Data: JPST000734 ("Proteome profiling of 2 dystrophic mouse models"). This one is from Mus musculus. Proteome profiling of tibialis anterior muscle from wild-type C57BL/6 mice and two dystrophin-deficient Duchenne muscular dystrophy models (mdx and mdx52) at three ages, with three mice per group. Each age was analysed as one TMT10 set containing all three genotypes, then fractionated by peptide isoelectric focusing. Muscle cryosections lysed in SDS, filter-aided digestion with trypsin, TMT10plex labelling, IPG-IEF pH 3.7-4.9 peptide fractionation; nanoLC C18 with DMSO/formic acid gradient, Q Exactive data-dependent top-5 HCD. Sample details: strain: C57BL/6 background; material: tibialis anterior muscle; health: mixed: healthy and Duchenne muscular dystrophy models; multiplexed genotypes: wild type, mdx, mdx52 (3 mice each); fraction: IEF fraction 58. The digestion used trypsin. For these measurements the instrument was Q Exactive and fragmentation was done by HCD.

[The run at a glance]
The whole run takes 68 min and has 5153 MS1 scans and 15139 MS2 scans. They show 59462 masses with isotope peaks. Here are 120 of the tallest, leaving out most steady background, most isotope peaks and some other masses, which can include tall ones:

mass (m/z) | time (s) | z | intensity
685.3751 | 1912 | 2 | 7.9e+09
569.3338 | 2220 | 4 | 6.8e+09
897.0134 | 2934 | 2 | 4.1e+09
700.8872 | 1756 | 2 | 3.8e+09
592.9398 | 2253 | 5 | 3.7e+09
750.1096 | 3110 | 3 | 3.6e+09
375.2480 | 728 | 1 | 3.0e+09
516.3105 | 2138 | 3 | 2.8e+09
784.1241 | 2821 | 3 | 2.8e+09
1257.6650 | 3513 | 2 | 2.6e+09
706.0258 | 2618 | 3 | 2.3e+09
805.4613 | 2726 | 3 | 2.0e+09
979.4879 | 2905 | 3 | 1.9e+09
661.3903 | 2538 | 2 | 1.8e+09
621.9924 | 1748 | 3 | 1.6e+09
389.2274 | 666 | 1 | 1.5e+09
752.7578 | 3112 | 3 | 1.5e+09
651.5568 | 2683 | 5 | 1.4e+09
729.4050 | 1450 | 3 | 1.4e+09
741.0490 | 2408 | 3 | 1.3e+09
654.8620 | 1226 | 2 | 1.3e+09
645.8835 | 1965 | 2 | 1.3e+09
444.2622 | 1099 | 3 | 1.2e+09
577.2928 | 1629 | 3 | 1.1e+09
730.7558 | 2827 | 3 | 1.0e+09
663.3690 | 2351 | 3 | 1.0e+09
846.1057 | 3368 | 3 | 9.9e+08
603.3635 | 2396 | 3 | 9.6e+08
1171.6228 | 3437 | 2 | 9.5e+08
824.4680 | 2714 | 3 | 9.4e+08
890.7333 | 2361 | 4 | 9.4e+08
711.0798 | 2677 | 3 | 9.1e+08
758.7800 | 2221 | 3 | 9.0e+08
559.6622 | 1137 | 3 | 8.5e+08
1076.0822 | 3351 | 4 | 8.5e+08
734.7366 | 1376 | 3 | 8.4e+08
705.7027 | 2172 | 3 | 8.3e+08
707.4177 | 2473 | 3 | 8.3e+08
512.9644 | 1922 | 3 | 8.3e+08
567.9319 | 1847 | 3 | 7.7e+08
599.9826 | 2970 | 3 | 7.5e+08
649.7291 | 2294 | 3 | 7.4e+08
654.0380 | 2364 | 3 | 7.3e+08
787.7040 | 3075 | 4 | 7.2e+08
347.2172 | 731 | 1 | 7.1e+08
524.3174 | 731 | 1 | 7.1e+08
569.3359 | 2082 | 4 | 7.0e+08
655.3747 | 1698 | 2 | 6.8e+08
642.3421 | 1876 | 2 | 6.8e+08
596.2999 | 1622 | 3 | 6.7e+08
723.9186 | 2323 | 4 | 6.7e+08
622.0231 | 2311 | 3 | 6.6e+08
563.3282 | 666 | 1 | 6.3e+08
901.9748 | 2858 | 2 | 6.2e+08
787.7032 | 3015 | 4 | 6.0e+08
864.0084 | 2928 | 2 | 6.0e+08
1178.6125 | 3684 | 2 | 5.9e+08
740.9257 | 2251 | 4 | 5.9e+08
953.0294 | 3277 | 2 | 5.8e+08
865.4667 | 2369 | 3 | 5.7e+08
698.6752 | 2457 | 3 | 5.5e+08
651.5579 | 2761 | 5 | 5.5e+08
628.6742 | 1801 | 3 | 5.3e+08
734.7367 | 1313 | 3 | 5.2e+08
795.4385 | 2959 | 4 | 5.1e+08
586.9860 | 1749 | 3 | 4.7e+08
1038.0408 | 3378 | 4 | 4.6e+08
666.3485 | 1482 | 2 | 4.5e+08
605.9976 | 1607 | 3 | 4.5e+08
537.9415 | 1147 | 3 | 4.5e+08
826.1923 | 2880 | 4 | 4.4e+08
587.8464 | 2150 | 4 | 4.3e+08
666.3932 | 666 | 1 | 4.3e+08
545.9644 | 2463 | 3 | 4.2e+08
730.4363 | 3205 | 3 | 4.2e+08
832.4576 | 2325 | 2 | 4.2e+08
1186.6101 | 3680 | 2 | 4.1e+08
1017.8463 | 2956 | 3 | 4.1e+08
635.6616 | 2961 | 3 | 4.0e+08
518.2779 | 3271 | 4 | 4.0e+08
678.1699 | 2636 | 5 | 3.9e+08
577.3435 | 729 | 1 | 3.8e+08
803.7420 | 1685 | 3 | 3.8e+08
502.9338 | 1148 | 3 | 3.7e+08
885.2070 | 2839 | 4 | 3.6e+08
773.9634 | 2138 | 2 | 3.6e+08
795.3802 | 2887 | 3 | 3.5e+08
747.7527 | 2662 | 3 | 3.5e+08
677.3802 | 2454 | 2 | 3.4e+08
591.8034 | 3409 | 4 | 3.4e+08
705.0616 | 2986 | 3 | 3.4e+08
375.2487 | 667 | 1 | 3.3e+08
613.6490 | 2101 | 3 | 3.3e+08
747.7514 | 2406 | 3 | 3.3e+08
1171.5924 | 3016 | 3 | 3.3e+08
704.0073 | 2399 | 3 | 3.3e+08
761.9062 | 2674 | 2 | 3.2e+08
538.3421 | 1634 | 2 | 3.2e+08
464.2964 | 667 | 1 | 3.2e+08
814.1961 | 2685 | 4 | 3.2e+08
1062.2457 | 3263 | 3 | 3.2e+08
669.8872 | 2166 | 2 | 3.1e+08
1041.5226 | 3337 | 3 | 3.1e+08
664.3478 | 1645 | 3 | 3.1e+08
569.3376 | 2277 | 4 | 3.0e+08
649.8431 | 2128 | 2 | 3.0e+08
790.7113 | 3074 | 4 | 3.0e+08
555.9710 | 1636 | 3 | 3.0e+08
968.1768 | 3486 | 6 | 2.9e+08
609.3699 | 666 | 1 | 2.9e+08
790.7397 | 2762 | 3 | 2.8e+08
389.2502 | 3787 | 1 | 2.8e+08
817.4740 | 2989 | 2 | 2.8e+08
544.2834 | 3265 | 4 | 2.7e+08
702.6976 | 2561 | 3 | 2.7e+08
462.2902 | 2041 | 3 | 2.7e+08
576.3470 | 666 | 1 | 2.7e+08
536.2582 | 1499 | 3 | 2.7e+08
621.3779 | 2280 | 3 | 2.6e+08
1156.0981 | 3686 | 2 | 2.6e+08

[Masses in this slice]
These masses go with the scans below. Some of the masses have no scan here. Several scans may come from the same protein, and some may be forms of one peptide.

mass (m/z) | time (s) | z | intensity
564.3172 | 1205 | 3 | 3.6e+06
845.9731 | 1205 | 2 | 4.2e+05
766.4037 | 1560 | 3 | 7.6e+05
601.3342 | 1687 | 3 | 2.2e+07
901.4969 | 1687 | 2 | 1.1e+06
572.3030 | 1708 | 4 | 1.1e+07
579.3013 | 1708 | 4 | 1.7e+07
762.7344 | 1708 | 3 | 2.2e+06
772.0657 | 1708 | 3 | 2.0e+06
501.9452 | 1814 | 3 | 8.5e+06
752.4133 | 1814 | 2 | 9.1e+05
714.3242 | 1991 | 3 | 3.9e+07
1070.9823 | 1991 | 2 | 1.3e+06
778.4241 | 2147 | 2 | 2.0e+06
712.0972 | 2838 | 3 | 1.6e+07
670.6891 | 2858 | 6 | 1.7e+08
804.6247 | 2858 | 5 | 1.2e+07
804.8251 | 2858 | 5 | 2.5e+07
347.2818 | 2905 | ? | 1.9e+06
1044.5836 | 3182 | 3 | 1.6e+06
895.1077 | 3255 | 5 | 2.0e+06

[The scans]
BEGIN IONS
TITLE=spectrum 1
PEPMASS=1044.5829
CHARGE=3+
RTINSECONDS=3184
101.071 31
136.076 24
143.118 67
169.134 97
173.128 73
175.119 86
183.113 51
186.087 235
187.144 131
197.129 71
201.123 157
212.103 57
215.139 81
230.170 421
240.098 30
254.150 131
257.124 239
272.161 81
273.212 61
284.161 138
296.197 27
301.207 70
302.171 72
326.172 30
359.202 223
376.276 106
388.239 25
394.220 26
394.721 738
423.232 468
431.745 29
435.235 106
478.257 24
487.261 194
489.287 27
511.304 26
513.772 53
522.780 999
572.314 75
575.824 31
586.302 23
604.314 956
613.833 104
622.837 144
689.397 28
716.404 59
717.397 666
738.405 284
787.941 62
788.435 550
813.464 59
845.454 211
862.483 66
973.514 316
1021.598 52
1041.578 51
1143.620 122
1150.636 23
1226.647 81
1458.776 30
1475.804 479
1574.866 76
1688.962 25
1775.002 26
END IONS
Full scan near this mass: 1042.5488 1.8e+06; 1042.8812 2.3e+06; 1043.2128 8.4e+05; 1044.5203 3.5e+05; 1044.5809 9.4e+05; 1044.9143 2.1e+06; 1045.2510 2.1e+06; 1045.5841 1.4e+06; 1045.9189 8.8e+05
Peak annotations: {"y1 +R": 175.119, "y3 +PY": 435.235, "y6 +QTK[+229.1629]": 1021.598, "y6++": 511.304, "y7 +E": 1150.636, "y7++": 575.824, "y10 +PVE": 1475.804, "y10++": 738.405, "y11 +V": 1574.866, "y11++": 787.941, "y13 +SL": 1775.002, "b1 +[+229.1629]-A": 301.207, "b2 +S": 388.239, "b3 +T": 489.287, "b4 +D": 604.314, "b5 +I": 717.397, "b6 +A": 788.435, "b7 +G": 845.454, "b8 +Q": 973.514, "b10 +AV": 1143.620, "y10-NH3": 1458.776, "b4-H2O": 586.302, "b11-H2O": 1226.647, "a1": 273.212, "internal-VP-CO": 169.134, "internal-VT-CO": 173.128, "internal-VT-H2O": 183.113, "internal-GQ": 186.087, "internal-TI-CO": 187.144, "internal-VP": 197.129, "internal-VT": 201.123, "internal-TI": 215.139, "internal-AVT-H2O": 254.150, "internal-AGQ": 257.124, "internal-AVT": 272.161, "internal-TIS-H2O": 284.161, "internal-VPV": 296.197, "internal-TIS": 302.171, "internal-PVE": 326.172, "imm. Q": 101.071, "imm. Y": 136.076, "cleaved tag": 230.170}
Sequence: [+229.1629]-ASTDIAGQAVTISLVPVEEQTK[+229.1629]PYR
Chance of being right: 99%
From: Inactive tyrosine-protein kinase PEAK1 (Peak1, Q69Z38)

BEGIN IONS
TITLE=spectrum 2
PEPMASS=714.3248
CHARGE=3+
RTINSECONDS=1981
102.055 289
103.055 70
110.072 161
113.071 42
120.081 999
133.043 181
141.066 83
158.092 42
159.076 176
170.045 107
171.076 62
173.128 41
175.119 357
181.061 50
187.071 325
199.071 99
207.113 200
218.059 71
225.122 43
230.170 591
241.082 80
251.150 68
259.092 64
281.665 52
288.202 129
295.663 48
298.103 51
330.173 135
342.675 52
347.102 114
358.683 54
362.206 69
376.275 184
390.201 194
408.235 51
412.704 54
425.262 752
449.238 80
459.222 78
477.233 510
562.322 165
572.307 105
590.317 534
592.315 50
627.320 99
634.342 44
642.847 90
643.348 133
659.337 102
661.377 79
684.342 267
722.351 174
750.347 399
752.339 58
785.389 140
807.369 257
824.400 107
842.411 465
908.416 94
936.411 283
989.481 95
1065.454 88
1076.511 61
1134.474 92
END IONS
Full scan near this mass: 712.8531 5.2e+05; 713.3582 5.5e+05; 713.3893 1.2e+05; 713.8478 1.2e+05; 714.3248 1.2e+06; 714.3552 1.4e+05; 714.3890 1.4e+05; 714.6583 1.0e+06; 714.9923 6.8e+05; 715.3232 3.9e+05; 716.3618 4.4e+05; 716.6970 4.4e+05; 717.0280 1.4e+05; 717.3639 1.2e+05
Peak annotations: {"y1 +R": 175.119, "y2 +L": 288.202, "y3 +H": 425.262, "y5 +SD": 627.320, "y6 +G": 684.342, "y6++": 342.675, "y7 +T": 785.389, "y8 +G": 842.411, "y9 +F": 989.481, "y10 +S": 1076.511, "b1 +[+229.1629]-C[+57.0215]": 390.201, "b2 +S": 477.233, "b3 +L": 590.317, "b4 +C[+57.0215]": 750.347, "b5 +G": 807.369, "b6 +E": 936.411, "b7 +E": 1065.454, "y1-NH3": 158.092, "y3-NH3": 408.235, "y8-H2O": 824.400, "y8-H2O++": 412.704, "b2-H2O": 459.222, "b3-H2O": 572.307, "b8-H2O": 1134.474, "a1": 362.206, "a2": 449.238, "a3": 562.322, "a4": 722.351, "a6": 908.416, "internal-GT-H2O": 141.066, "internal-GT": 159.076, "internal-GE": 187.071, "internal-C[+57.0215]G": 218.059, "internal-EE-H2O": 241.082, "internal-HL": 251.150, "internal-EE": 259.092, "internal-C[+57.0215]GE": 347.102, "imm. E": 102.055, "imm. H": 110.072, "imm. F": 120.081, "imm. C(cam)": 133.043, "cleaved tag": 230.170}
Sequence: [+229.1629]-C[+57.0215]SLC[+57.0215]GEESFGTGSDHLR
Chance of being right: 99%
From: Phosphoglucomutase-like protein 5 (Pgm5, Q8BZF8)

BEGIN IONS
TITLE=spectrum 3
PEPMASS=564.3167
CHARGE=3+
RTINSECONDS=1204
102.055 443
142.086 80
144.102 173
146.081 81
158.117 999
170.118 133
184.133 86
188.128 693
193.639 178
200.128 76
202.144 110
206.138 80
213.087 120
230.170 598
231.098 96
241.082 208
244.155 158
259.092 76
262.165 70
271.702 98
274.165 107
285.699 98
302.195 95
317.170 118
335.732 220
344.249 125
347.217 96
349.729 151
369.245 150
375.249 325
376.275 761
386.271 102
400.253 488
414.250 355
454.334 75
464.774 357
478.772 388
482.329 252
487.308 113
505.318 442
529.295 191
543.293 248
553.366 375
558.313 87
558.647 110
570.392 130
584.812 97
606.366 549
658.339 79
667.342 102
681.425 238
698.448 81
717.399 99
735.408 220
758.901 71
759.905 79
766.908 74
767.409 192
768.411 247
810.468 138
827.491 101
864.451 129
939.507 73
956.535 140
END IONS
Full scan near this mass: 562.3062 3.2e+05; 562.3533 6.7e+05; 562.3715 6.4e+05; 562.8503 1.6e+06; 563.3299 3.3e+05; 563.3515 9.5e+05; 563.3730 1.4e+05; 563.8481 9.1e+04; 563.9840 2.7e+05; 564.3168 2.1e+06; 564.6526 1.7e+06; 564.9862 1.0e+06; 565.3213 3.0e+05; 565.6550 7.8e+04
Peak annotations: {"y1 +K[+229.1629]": 376.275, "y2 +E": 505.318, "y3 +T": 606.366, "y4 +E": 735.408, "y5 +E": 864.451, "b1 +[+229.1629]-R": 386.271, "b1++": 193.639, "b3 +LA": 570.392, "b3++": 285.699, "b4 +Q": 698.448, "b4++": 349.729, "b5 +E": 827.491, "b5++": 414.250, "b6 +E": 956.535, "b6++": 478.772, "b7++ +E": 543.293, "b9++ +TE": 658.339, "y2-H2O": 487.308, "y2-H2O++": 244.155, "y4-H2O": 717.399, "b2-NH3": 482.329, "b3-NH3": 553.366, "b4-NH3": 681.425, "b5-NH3": 810.468, "b6-NH3": 939.507, "b8-H2O++": 584.812, "prec-H2O+++": 558.313, "prec-NH3+++": 558.647, "internal-ET-H2O": 213.087, "internal-ET": 231.098, "internal-EE-H2O": 241.082, "internal-EE": 259.092, "imm. E": 102.055, "cleaved tag": 230.170}
Sequence: [+229.1629]-RLAQEEETEK[+229.1629]
Chance of being right: 99%
From: Ankyrin repeat domain-containing protein 2 (Ankrd2, Q9WV06)

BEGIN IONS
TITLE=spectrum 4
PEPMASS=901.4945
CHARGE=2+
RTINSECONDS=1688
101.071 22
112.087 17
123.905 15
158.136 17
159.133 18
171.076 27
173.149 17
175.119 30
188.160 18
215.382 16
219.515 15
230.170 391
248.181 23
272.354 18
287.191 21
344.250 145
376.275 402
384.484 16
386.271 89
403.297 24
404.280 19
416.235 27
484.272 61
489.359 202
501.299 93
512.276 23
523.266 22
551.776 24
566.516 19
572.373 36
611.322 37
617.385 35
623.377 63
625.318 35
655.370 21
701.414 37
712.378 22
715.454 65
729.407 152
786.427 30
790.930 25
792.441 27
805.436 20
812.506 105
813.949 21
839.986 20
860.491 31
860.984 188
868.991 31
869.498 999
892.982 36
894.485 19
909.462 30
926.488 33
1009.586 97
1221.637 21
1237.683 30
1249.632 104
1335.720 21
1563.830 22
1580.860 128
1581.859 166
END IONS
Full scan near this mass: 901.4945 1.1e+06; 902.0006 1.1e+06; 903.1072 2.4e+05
Peak annotations: {"y1 +K[+229.1629]": 376.275, "y2 +I": 489.359, "y4 +PE": 715.454, "y5 +P": 812.506, "b1 +[+229.1629]-R": 386.271, "b2 +D": 501.299, "b4 +VE": 729.407, "b5 +G": 786.427, "y8-CH4SO": 1009.586, "b2-NH3": 484.272, "b4-NH3": 712.378, "b7-CH4SO": 926.488, "b10-CH4SO": 1249.632, "a3": 572.373, "a4": 701.414, "prec-CH4SO++": 869.498, "prec-NH3++": 892.982, "imm. R-NH3": 112.087, "cleaved tag": 230.170}
Sequence: [+229.1629]-RDVEGM[+15.9949]GPPEIK[+229.1629]
Chance of being right: 99%
From: Ryanodine receptor 1 (Ryr1, E9PZQ0)

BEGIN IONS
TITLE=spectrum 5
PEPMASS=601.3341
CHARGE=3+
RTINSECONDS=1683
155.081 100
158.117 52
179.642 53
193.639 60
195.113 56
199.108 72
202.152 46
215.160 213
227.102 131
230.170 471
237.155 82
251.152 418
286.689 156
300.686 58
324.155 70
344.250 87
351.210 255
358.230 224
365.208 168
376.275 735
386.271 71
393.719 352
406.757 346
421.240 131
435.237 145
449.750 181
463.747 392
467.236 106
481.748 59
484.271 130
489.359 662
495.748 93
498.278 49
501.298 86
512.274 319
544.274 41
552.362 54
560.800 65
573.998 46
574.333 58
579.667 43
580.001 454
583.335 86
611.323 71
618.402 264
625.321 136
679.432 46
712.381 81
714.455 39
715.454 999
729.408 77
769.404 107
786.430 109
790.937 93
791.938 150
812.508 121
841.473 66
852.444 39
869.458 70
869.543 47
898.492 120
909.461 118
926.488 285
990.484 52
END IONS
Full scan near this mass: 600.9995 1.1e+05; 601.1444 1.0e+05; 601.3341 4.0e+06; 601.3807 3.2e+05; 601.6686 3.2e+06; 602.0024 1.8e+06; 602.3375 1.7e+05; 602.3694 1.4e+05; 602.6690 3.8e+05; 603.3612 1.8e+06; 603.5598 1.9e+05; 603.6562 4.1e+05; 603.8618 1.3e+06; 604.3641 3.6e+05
Same neutral mass as scan 4, in a different charge state and at about the same time. Shared peaks include that scan's b1, b2, b4, b5, y1, y2, y4 and y5.
Peak annotations: {"y1 +K[+229.1629]": 376.275, "y2 +I": 489.359, "y3 +E": 618.402, "y4 +P": 715.454, "y4++": 358.230, "y5 +P": 812.508, "y5++": 406.757, "b1 +[+229.1629]-R": 386.271, "b1++": 193.639, "b2 +D": 501.298, "b2++": 251.152, "b3++ +V": 300.686, "b4 +E": 729.408, "b4++": 365.208, "b5 +G": 786.430, "b5++": 393.719, "b6++ +M[+15.9949]": 467.236, "b7 +G": 990.484, "b7++": 495.748, "b8++ +P": 544.274, "b2-NH3": 484.271, "b3-NH3": 583.335, "b4-NH3": 712.381, "b5-NH3": 769.404, "b7-CH4SO": 926.488, "prec-CH4SO+++": 580.001, "internal-GP": 155.081, "internal-PP": 195.113, "internal-PE-CO": 199.108, "internal-PE": 227.102, "internal-PPE": 324.155, "cleaved tag": 230.170}
Sequence: [+229.1629]-RDVEGM[+15.9949]GPPEIK[+229.1629]
Chance of being right: 99%
From: Ryanodine receptor 1 (Ryr1, E9PZQ0)

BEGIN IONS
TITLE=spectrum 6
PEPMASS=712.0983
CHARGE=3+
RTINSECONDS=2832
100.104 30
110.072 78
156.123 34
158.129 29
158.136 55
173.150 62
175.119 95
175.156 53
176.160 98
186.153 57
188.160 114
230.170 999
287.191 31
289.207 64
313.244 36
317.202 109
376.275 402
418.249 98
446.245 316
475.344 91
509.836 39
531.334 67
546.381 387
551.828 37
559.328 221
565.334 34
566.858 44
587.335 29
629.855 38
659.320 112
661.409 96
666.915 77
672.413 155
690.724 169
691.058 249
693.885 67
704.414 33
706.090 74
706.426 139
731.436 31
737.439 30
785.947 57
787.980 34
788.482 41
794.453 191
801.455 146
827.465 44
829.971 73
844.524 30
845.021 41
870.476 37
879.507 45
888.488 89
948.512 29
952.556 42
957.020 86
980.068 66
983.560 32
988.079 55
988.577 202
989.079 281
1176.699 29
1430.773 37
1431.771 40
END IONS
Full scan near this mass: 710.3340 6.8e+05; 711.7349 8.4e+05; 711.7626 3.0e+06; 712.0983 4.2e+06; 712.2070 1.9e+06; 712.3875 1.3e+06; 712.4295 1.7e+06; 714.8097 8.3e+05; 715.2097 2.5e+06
Peak annotations: {"y1 +K[+229.1629]": 376.275, "y2 +V": 475.344, "y3 +A": 546.381, "y4 +D": 661.409, "y5++ +K[+229.1629]": 509.836, "y6++ +N": 566.858, "y8++ +SL": 666.915, "y9++ +E": 731.436, "y10++ +L": 787.980, "y11++ +L": 844.524, "b1 +[+229.1629]-S": 317.202, "b2 +E": 446.245, "b3 +L": 559.328, "b4 +L": 672.413, "b5 +E": 801.455, "b6 +S": 888.488, "b10++": 794.453, "b11++ +A": 829.971, "b12++ +V": 879.507, "b6-H2O": 870.476, "b7-H2O": 983.560, "b10-NH3++": 785.947, "a1": 289.207, "a2": 418.249, "a3": 531.334, "prec-NH3+++": 706.090, "internal-NK[+229.1629]D": 587.335, "cleaved tag": 230.170, "prec-NH3+++ M+1": 706.426, "y10++ M+1": 788.482, "y11++ M+1": 845.021}
Sequence: [+229.1629]-SELLESLNK[+229.1629]DAVK[+229.1629] selected as M+1
Chance of being right: 99%
From: Pregnancy zone protein (Pzp, Q61838)

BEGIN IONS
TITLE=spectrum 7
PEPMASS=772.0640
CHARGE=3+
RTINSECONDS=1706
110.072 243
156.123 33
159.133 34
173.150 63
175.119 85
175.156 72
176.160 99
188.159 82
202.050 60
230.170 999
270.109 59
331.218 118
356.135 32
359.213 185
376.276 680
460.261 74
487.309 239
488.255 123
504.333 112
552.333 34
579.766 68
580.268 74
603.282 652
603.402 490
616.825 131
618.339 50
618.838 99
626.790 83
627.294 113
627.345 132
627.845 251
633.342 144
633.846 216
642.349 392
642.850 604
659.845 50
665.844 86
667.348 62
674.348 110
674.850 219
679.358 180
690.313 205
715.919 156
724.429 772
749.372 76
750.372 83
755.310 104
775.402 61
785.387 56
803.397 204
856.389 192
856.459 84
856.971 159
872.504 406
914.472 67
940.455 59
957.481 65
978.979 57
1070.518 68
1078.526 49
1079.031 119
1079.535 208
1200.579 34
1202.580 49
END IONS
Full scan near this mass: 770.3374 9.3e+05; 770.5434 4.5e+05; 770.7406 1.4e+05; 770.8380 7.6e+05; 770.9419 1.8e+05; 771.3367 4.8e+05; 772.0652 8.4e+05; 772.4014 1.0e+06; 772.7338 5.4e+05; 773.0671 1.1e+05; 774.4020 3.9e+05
Peak annotations: {"y1 +K[+229.1629]": 376.276, "y2 +Q": 504.333, "y3 +V": 603.402, "y6 +PGD": 872.504, "y12++": 856.459, "b1 +[+229.1629]-E": 359.213, "b2 +E": 488.255, "b3 +D": 603.282, "b4 +S": 690.313, "b5 +L": 803.397, "b6 +H": 940.455, "b7++ +W[+31.9898]": 579.766, "b12++": 856.389, "y2-NH3": 487.309, "y9-NH3++": 679.358, "b5-H2O": 785.387, "a1": 331.218, "a2": 460.261, "a5": 775.402, "internal-PGD": 270.109, "imm. H": 110.072, "cleaved tag": 230.170, "b7++ M+1": 580.268}
Sequence: [+229.1629]-EEDSLHW[+31.9898]QRPGDVQK[+229.1629]
Chance of being right: 90%
From: Pregnancy zone protein (Pzp, Q61838)

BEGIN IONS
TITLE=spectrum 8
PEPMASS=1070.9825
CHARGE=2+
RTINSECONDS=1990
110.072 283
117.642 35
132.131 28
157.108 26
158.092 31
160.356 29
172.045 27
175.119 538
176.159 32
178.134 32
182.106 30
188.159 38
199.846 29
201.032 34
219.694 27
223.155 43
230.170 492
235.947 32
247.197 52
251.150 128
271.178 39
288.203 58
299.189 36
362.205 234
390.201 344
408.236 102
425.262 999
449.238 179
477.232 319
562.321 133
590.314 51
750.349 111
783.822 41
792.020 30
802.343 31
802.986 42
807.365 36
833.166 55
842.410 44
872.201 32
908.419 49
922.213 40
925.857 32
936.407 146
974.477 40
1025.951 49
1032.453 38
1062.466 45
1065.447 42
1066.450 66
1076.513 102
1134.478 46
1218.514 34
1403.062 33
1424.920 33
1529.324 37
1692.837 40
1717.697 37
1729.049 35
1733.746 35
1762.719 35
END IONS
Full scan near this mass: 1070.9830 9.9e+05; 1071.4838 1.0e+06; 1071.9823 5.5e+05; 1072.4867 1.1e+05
The same neutral mass as scan 2, at another charge and at about the same time. Shared peaks include scan 2's b5, b6, b7, y1, y2, y3, y8 and y10.
Peak annotations: {"y1 +R": 175.119, "y2 +L": 288.203, "y3 +H": 425.262, "y8": 842.410, "y10 +SF": 1076.513, "b1 +[+229.1629]-C[+57.0215]": 390.201, "b2 +S": 477.232, "b3 +L": 590.314, "b4 +C[+57.0215]": 750.349, "b5 +G": 807.365, "b6 +E": 936.407, "b7 +E": 1065.447, "y1-H2O": 157.108, "y1-NH3": 158.092, "y2-NH3": 271.178, "y3-NH3": 408.236, "y16-H2O": 1733.746, "b8-H2O": 1134.478, "a1": 362.205, "a2": 449.238, "a3": 562.321, "a6": 908.419, "prec-NH3++": 1062.466, "internal-HL-CO": 223.155, "internal-HL": 251.150, "imm. H": 110.072, "cleaved tag": 230.170}
Sequence: [+229.1629]-C[+57.0215]SLC[+57.0215]GEESFGTGSDHLR
Chance of being right: 99%
From: Phosphoglucomutase-like protein 5 (Pgm5, Q8BZF8)

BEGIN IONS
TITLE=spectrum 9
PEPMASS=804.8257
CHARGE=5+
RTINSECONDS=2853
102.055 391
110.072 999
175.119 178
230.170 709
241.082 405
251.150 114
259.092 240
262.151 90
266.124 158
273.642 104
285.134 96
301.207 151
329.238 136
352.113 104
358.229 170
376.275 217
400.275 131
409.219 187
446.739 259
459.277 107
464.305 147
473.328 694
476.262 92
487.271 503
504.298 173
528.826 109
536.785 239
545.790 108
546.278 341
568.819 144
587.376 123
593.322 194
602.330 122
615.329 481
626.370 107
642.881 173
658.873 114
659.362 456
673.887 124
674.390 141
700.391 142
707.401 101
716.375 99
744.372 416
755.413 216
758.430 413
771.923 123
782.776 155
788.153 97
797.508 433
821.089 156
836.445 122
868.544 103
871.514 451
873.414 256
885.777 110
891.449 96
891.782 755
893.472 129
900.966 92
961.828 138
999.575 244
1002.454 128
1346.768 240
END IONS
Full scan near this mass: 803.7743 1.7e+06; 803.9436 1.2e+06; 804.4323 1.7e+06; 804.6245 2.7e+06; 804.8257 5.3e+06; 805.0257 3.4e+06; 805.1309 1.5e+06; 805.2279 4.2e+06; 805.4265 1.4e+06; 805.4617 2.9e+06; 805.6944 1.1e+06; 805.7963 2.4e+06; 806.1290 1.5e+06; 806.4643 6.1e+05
Peak annotations: {"y1 +R": 175.119, "y2 +S": 262.151, "y3 +F": 409.219, "y4 +H": 546.278, "y4++": 273.642, "y5 +L": 659.362, "y6 +V": 758.430, "y7 +L": 871.514, "y8 +Q": 999.575, "y9++ +H": 568.819, "y11 +PL": 1346.768, "y11++": 673.887, "b1 +[+229.1629]-A": 301.207, "b2 +G": 358.229, "b3 +E": 487.271, "b4 +Q": 615.329, "b5 +E": 744.372, "b6 +E": 873.414, "b7 +E": 1002.454, "b15+++": 821.089, "b17+++ +PD": 891.782, "b19+++ +PL": 961.828, "a3": 459.277, "a5": 716.375, "internal-EE-H2O": 241.082, "internal-LH": 251.150, "internal-EE": 259.092, "internal-HQ": 266.124, "internal-HF": 285.134, "internal-PLHQ": 476.262, "imm. E": 102.055, "imm. H": 110.072, "cleaved tag": 230.170, "y11++ M+1": 674.390}
Sequence: [+229.1629]-AGEQEEEEEEVEEK[+229.1629]K[+229.1629]PDPLHQLVLHFSR selected as M+1
Chance of being right: 99%
From: Ryanodine receptor 1 (Ryr1, E9PZQ0)

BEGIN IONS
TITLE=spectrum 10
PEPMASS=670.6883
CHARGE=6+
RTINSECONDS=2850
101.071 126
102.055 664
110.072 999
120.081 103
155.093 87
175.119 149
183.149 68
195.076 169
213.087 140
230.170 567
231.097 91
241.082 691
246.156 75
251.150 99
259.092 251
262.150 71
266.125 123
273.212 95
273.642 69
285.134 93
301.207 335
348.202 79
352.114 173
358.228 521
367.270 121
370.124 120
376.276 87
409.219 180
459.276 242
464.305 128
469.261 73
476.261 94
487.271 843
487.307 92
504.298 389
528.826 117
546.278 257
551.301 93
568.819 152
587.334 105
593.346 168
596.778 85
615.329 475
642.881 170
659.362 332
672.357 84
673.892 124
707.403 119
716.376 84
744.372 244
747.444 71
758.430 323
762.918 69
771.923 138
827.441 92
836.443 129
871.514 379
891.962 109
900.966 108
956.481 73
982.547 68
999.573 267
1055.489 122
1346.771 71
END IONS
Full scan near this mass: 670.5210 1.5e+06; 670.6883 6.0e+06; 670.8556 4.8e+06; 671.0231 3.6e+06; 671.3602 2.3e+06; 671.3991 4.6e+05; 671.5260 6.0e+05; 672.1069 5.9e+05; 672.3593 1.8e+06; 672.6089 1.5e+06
Peak annotations: {"y1 +R": 175.119, "y2 +S": 262.150, "y3 +F": 409.219, "y4 +H": 546.278, "y4++": 273.642, "y5 +L": 659.362, "y6 +V": 758.430, "y7 +L": 871.514, "y8 +Q": 999.573, "y9++ +H": 568.819, "y11 +PL": 1346.771, "y11++": 673.892, "b1 +[+229.1629]-A": 301.207, "b2 +G": 358.228, "b3 +E": 487.271, "b4 +Q": 615.329, "b5 +E": 744.372, "y8-NH3": 982.547, "b3-H2O": 469.261, "a1": 273.212, "a3": 459.276, "a4": 587.334, "a5": 716.376, "internal-PD": 213.087, "internal-EE-CO": 231.097, "internal-EE-H2O": 241.082, "internal-LH": 251.150, "internal-EE": 259.092, "internal-HQ": 266.125, "internal-HF": 285.134, "internal-PLH": 348.202, "internal-PLHQ": 476.261, "internal-EK[+229.1629]": 487.307, "imm. Q": 101.071, "imm. E": 102.055, "imm. H": 110.072, "imm. F": 120.081, "cleaved tag": 230.170}
Sequence: [+229.1629]-AGEQEEEEEEVEEK[+229.1629]K[+229.1629]PDPLHQLVLHFSR
Chance of being right: 99%
From: Ryanodine receptor 1 (Ryr1, E9PZQ0)

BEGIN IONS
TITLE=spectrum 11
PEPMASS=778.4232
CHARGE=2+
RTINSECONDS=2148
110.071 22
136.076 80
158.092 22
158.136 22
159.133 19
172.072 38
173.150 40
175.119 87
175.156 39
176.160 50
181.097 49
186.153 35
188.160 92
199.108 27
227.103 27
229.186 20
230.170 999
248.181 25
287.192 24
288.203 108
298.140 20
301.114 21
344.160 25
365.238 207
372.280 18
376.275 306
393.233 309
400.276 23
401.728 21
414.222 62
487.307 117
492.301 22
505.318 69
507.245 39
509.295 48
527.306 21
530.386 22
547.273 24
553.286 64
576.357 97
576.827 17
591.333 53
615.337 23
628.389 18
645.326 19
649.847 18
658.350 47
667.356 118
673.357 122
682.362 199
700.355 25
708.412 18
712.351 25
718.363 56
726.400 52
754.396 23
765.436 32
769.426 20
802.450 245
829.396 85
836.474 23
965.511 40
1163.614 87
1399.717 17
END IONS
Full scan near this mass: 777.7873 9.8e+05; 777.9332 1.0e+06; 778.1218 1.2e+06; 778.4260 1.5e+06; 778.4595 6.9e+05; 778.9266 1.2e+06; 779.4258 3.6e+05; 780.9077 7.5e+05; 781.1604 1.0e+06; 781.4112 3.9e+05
Peak annotations: {"y1 +K[+229.1629]": 376.275, "y2 +E": 505.318, "y3 +A": 576.357, "y5 +PE": 802.450, "y5++": 401.728, "y6 +Y": 965.511, "y8 +PT": 1163.614, "b1 +[+229.1629]-Y": 393.233, "b3 +PT": 591.333, "b4 +Y": 754.396, "y2-H2O": 487.307, "a1": 365.238, "a4": 726.400, "internal-PEA": 298.140, "imm. Y": 136.076, "cleaved tag": 230.170}
Sequence: [+229.1629]-YPTYPEAEK[+229.1629]
Chance of being right: 99%
From: Alpha-(1,6)-fucosyltransferase (Fut8, Q9WTS2)

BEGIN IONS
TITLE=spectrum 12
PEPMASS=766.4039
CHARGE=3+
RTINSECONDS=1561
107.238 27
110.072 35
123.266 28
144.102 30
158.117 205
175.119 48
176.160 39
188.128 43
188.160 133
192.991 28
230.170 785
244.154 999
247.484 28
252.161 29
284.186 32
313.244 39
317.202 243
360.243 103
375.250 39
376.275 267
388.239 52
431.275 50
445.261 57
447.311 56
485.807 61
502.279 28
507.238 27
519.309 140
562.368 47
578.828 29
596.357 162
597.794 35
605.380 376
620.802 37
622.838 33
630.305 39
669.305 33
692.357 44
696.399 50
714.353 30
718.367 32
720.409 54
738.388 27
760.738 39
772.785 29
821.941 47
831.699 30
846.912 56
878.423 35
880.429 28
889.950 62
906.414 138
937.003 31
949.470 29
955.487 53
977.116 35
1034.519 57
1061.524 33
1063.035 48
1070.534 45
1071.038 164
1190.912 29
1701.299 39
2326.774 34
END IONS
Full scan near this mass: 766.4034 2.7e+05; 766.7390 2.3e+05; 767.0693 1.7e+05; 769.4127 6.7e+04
Peak annotations: {"y1 +K[+229.1629]": 376.275, "y2 +A": 447.311, "y4 +GT": 605.380, "y5 +D": 720.409, "y8++ +GGK[+229.1629]": 596.357, "y10++ +AE": 696.399, "y15++": 955.487, "b1 +[+229.1629]-S": 317.202, "b2 +A": 388.239, "b3 +G": 445.261, "b4 +G": 502.279, "b7 +W[+31.9898]GE": 906.414, "b13++": 846.912, "y13-NH3++": 889.950, "a2": 360.243, "a7": 878.423, "cleaved tag": 230.170}
Sequence: [+229.1629]-SAGGW[+31.9898]GEAEGGK[+229.1629]DGTAK[+229.1629]
Chance of being right: 85%
From: Ryanodine receptor 1 (Ryr1, E9PZQ0)

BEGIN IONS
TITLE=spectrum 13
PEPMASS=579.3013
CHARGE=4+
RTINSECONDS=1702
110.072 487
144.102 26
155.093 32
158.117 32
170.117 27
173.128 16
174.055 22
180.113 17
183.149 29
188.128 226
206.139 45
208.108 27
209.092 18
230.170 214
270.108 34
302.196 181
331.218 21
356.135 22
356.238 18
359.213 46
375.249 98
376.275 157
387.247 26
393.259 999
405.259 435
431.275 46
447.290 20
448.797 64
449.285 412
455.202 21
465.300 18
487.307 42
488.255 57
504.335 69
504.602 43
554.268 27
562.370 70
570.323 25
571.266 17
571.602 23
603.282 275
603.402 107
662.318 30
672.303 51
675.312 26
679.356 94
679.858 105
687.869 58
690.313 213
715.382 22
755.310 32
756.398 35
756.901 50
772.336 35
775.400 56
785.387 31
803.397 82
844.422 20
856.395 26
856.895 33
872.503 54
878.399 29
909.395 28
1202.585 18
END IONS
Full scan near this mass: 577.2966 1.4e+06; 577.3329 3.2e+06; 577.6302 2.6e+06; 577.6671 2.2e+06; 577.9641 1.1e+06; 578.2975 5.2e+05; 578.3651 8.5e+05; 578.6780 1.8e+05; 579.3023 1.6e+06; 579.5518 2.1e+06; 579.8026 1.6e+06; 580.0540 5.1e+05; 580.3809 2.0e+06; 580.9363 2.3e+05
Same neutral mass as scan 7, in a different charge state and at about the same time. Shared peaks include that scan's b3, b4, b5, b12++, y1, y2, y3 and y6.
Peak annotations: {"y1 +K[+229.1629]": 376.275, "y2 +Q": 504.335, "y3 +V": 603.402, "y6 +PGD": 872.503, "y9++ +W[+31.9898]QR": 687.869, "y10++ +H": 756.398, "y10+++": 504.602, "b1 +[+229.1629]-E": 359.213, "b2 +E": 488.255, "b3 +D": 603.282, "b4 +S": 690.313, "b5 +L": 803.397, "b12++": 856.395, "b12+++": 571.266, "y2-NH3": 487.307, "y8-NH3++": 570.323, "y9-NH3++": 679.356, "b4-H2O": 672.303, "b5-H2O": 785.387, "a1": 331.218, "a4": 662.318, "a5": 775.400, "internal-PGD": 270.108, "imm. H": 110.072, "cleaved tag": 230.170, "b12+++ M+1": 571.602, "y9-NH3++ M+1": 679.858, "y10++ M+1": 756.901, "b12++ M+1": 856.895}
Sequence: [+229.1629]-EEDSLHW[+31.9898]QRPGDVQK[+229.1629]
Chance of being right: 85%
From: Pregnancy zone protein (Pzp, Q61838)

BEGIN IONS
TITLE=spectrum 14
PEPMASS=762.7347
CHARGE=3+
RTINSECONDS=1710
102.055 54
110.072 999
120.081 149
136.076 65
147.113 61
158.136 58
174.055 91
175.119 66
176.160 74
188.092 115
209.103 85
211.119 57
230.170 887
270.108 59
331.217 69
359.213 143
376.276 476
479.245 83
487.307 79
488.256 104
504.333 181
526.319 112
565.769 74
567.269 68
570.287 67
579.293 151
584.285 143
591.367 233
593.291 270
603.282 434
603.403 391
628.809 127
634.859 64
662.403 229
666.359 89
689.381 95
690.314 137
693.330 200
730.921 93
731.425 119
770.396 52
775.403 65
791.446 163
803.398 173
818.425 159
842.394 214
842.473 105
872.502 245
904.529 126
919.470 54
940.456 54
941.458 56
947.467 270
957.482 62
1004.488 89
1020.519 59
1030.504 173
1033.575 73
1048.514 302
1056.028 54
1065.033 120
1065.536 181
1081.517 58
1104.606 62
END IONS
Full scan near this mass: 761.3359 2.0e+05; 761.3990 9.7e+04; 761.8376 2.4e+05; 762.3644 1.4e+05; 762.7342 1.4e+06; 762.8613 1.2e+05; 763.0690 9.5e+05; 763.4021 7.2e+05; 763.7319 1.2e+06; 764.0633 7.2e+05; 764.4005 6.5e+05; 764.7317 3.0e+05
Against scan 7, this peptide measures about 27.99 Da lighter. Shared peaks include scan 7's b3, b4, b5, b6, y1, y2, y3 and y6. Moved by the same mass, divided by the ion's charge: scan 7's b7++ to 565.769, b12++ to 842.394.
Peak annotations: {"y1 +K[+229.1629]": 376.276, "y2 +Q": 504.333, "y3 +V": 603.403, "y6 +PGD": 872.502, "b1 +[+229.1629]-E": 359.213, "b2 +E": 488.256, "b3 +D": 603.282, "b4 +S": 690.314, "b5 +L": 803.398, "b6 +H": 940.456, "b7++ +W[+3.9949]": 565.769, "b12++": 842.394, "y2-NH3": 487.307, "a1": 331.217, "a5": 775.403, "internal-PGD": 270.108, "imm. E": 102.055, "imm. H": 110.072, "cleaved tag": 230.170, "b6 M+1": 941.458}
Sequence: [+229.1629]-EEDSLHW[+3.9949]QRPGDVQK[+229.1629]
Chance of being right: 90%
From: Pregnancy zone protein (Pzp, Q61838)

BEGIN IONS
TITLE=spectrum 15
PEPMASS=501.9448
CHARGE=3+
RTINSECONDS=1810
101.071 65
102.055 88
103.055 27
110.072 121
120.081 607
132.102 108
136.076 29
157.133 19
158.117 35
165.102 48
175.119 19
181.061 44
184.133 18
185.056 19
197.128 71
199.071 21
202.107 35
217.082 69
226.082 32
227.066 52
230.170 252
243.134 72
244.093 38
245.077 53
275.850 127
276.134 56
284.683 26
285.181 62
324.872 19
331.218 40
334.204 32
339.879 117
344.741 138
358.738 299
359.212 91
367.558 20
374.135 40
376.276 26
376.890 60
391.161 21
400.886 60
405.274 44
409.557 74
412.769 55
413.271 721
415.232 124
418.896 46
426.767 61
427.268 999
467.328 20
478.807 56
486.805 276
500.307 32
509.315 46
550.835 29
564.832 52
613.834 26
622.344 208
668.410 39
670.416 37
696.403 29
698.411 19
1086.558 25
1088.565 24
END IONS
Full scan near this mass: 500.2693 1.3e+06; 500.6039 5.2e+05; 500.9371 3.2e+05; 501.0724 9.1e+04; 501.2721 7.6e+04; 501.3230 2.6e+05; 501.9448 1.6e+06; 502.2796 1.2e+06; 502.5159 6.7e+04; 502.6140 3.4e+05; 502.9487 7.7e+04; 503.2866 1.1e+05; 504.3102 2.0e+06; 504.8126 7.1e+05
Peak annotations: {"y1 +L": 132.102, "b1 +[+229.1629]-E": 359.212, "b2++ +K[+229.1629]": 358.738, "b3++ +H": 427.268, "b5++ +FQ": 564.832, "b6++ +D": 622.344, "y2-H2O": 243.134, "b6-NH3++": 613.834, "a1": 331.218, "internal-DE-CO": 217.082, "internal-DE-H2O": 227.066, "internal-QD": 244.093, "internal-DE": 245.077, "internal-FQ": 276.134, "internal-FQD": 391.161, "imm. Q": 101.071, "imm. E": 102.055, "imm. H": 110.072, "imm. F": 120.081, "cleaved tag": 230.170}
Sequence: [+229.1629]-EK[+229.1629]HFQDEL
Chance of being right: 99%
From: Thioredoxin domain-containing protein 12 (Txndc12, Q9CQU0)

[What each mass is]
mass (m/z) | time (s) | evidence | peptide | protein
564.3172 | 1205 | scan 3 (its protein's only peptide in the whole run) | [+229.1629]-RLAQEEETEK[+229.1629] | Ankrd2 (rests on one peptide)
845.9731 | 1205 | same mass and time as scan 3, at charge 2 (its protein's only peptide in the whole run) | [+229.1629]-RLAQEEETEK[+229.1629] | Ankrd2 (rests on one peptide)
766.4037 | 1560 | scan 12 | [+229.1629]-SAGGW[+31.9898]GEAEGGK[+229.1629]DGTAK[+229.1629] | Ryr1
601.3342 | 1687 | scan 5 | [+229.1629]-RDVEGM[+15.9949]GPPEIK[+229.1629] | Ryr1
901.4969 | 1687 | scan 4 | [+229.1629]-RDVEGM[+15.9949]GPPEIK[+229.1629] | Ryr1
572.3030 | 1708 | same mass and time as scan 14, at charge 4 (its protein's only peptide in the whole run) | [+229.1629]-EEDSLHW[+3.9949]QRPGDVQK[+229.1629] | Pzp (rests on one peptide)
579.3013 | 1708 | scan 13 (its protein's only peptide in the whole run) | [+229.1629]-EEDSLHW[+31.9898]QRPGDVQK[+229.1629] | Pzp (rests on one peptide)
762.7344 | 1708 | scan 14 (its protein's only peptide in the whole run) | [+229.1629]-EEDSLHW[+3.9949]QRPGDVQK[+229.1629] | Pzp (rests on one peptide)
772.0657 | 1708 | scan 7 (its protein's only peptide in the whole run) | [+229.1629]-EEDSLHW[+31.9898]QRPGDVQK[+229.1629] | Pzp (rests on one peptide)
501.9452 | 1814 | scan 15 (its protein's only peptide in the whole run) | [+229.1629]-EK[+229.1629]HFQDEL | Txndc12 (rests on one peptide)
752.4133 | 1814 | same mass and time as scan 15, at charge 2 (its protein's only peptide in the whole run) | [+229.1629]-EK[+229.1629]HFQDEL | Txndc12 (rests on one peptide)
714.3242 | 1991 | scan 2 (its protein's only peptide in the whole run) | [+229.1629]-C[+57.0215]SLC[+57.0215]GEESFGTGSDHLR | Pgm5 (rests on one peptide)
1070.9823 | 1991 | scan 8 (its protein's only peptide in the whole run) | [+229.1629]-C[+57.0215]SLC[+57.0215]GEESFGTGSDHLR | Pgm5 (rests on one peptide)
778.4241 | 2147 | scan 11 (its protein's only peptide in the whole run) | [+229.1629]-YPTYPEAEK[+229.1629] | Fut8 (rests on one peptide)
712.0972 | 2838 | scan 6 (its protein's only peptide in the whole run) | [+229.1629]-SELLESLNK[+229.1629]DAVK[+229.1629] selected as M+1 | Pzp (rests on one peptide)
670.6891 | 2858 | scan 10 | [+229.1629]-AGEQEEEEEEVEEK[+229.1629]K[+229.1629]PDPLHQLVLHFSR | Ryr1
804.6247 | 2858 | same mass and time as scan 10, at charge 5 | [+229.1629]-AGEQEEEEEEVEEK[+229.1629]K[+229.1629]PDPLHQLVLHFSR | Ryr1
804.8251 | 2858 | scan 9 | [+229.1629]-AGEQEEEEEEVEEK[+229.1629]K[+229.1629]PDPLHQLVLHFSR selected as M+1 | Ryr1
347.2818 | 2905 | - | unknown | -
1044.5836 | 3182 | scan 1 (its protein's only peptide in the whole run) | [+229.1629]-ASTDIAGQAVTISLVPVEEQTK[+229.1629]PYR | Peak1 (rests on one peptide)
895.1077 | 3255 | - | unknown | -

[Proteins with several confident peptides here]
- Scans 4, 5, 9, 10 and 12: 3 peptides of Ryanodine receptor 1 (Ryr1, E9PZQ0). These scans cover residues 330-341, 1339-1355 and 3681-3708 of its 5035 residues.
- Scans 6, 7, 13 and 14: 2 peptides of Pregnancy zone protein (Pzp, Q61838). These scans cover residues 1176-1203 of its 1495 residues.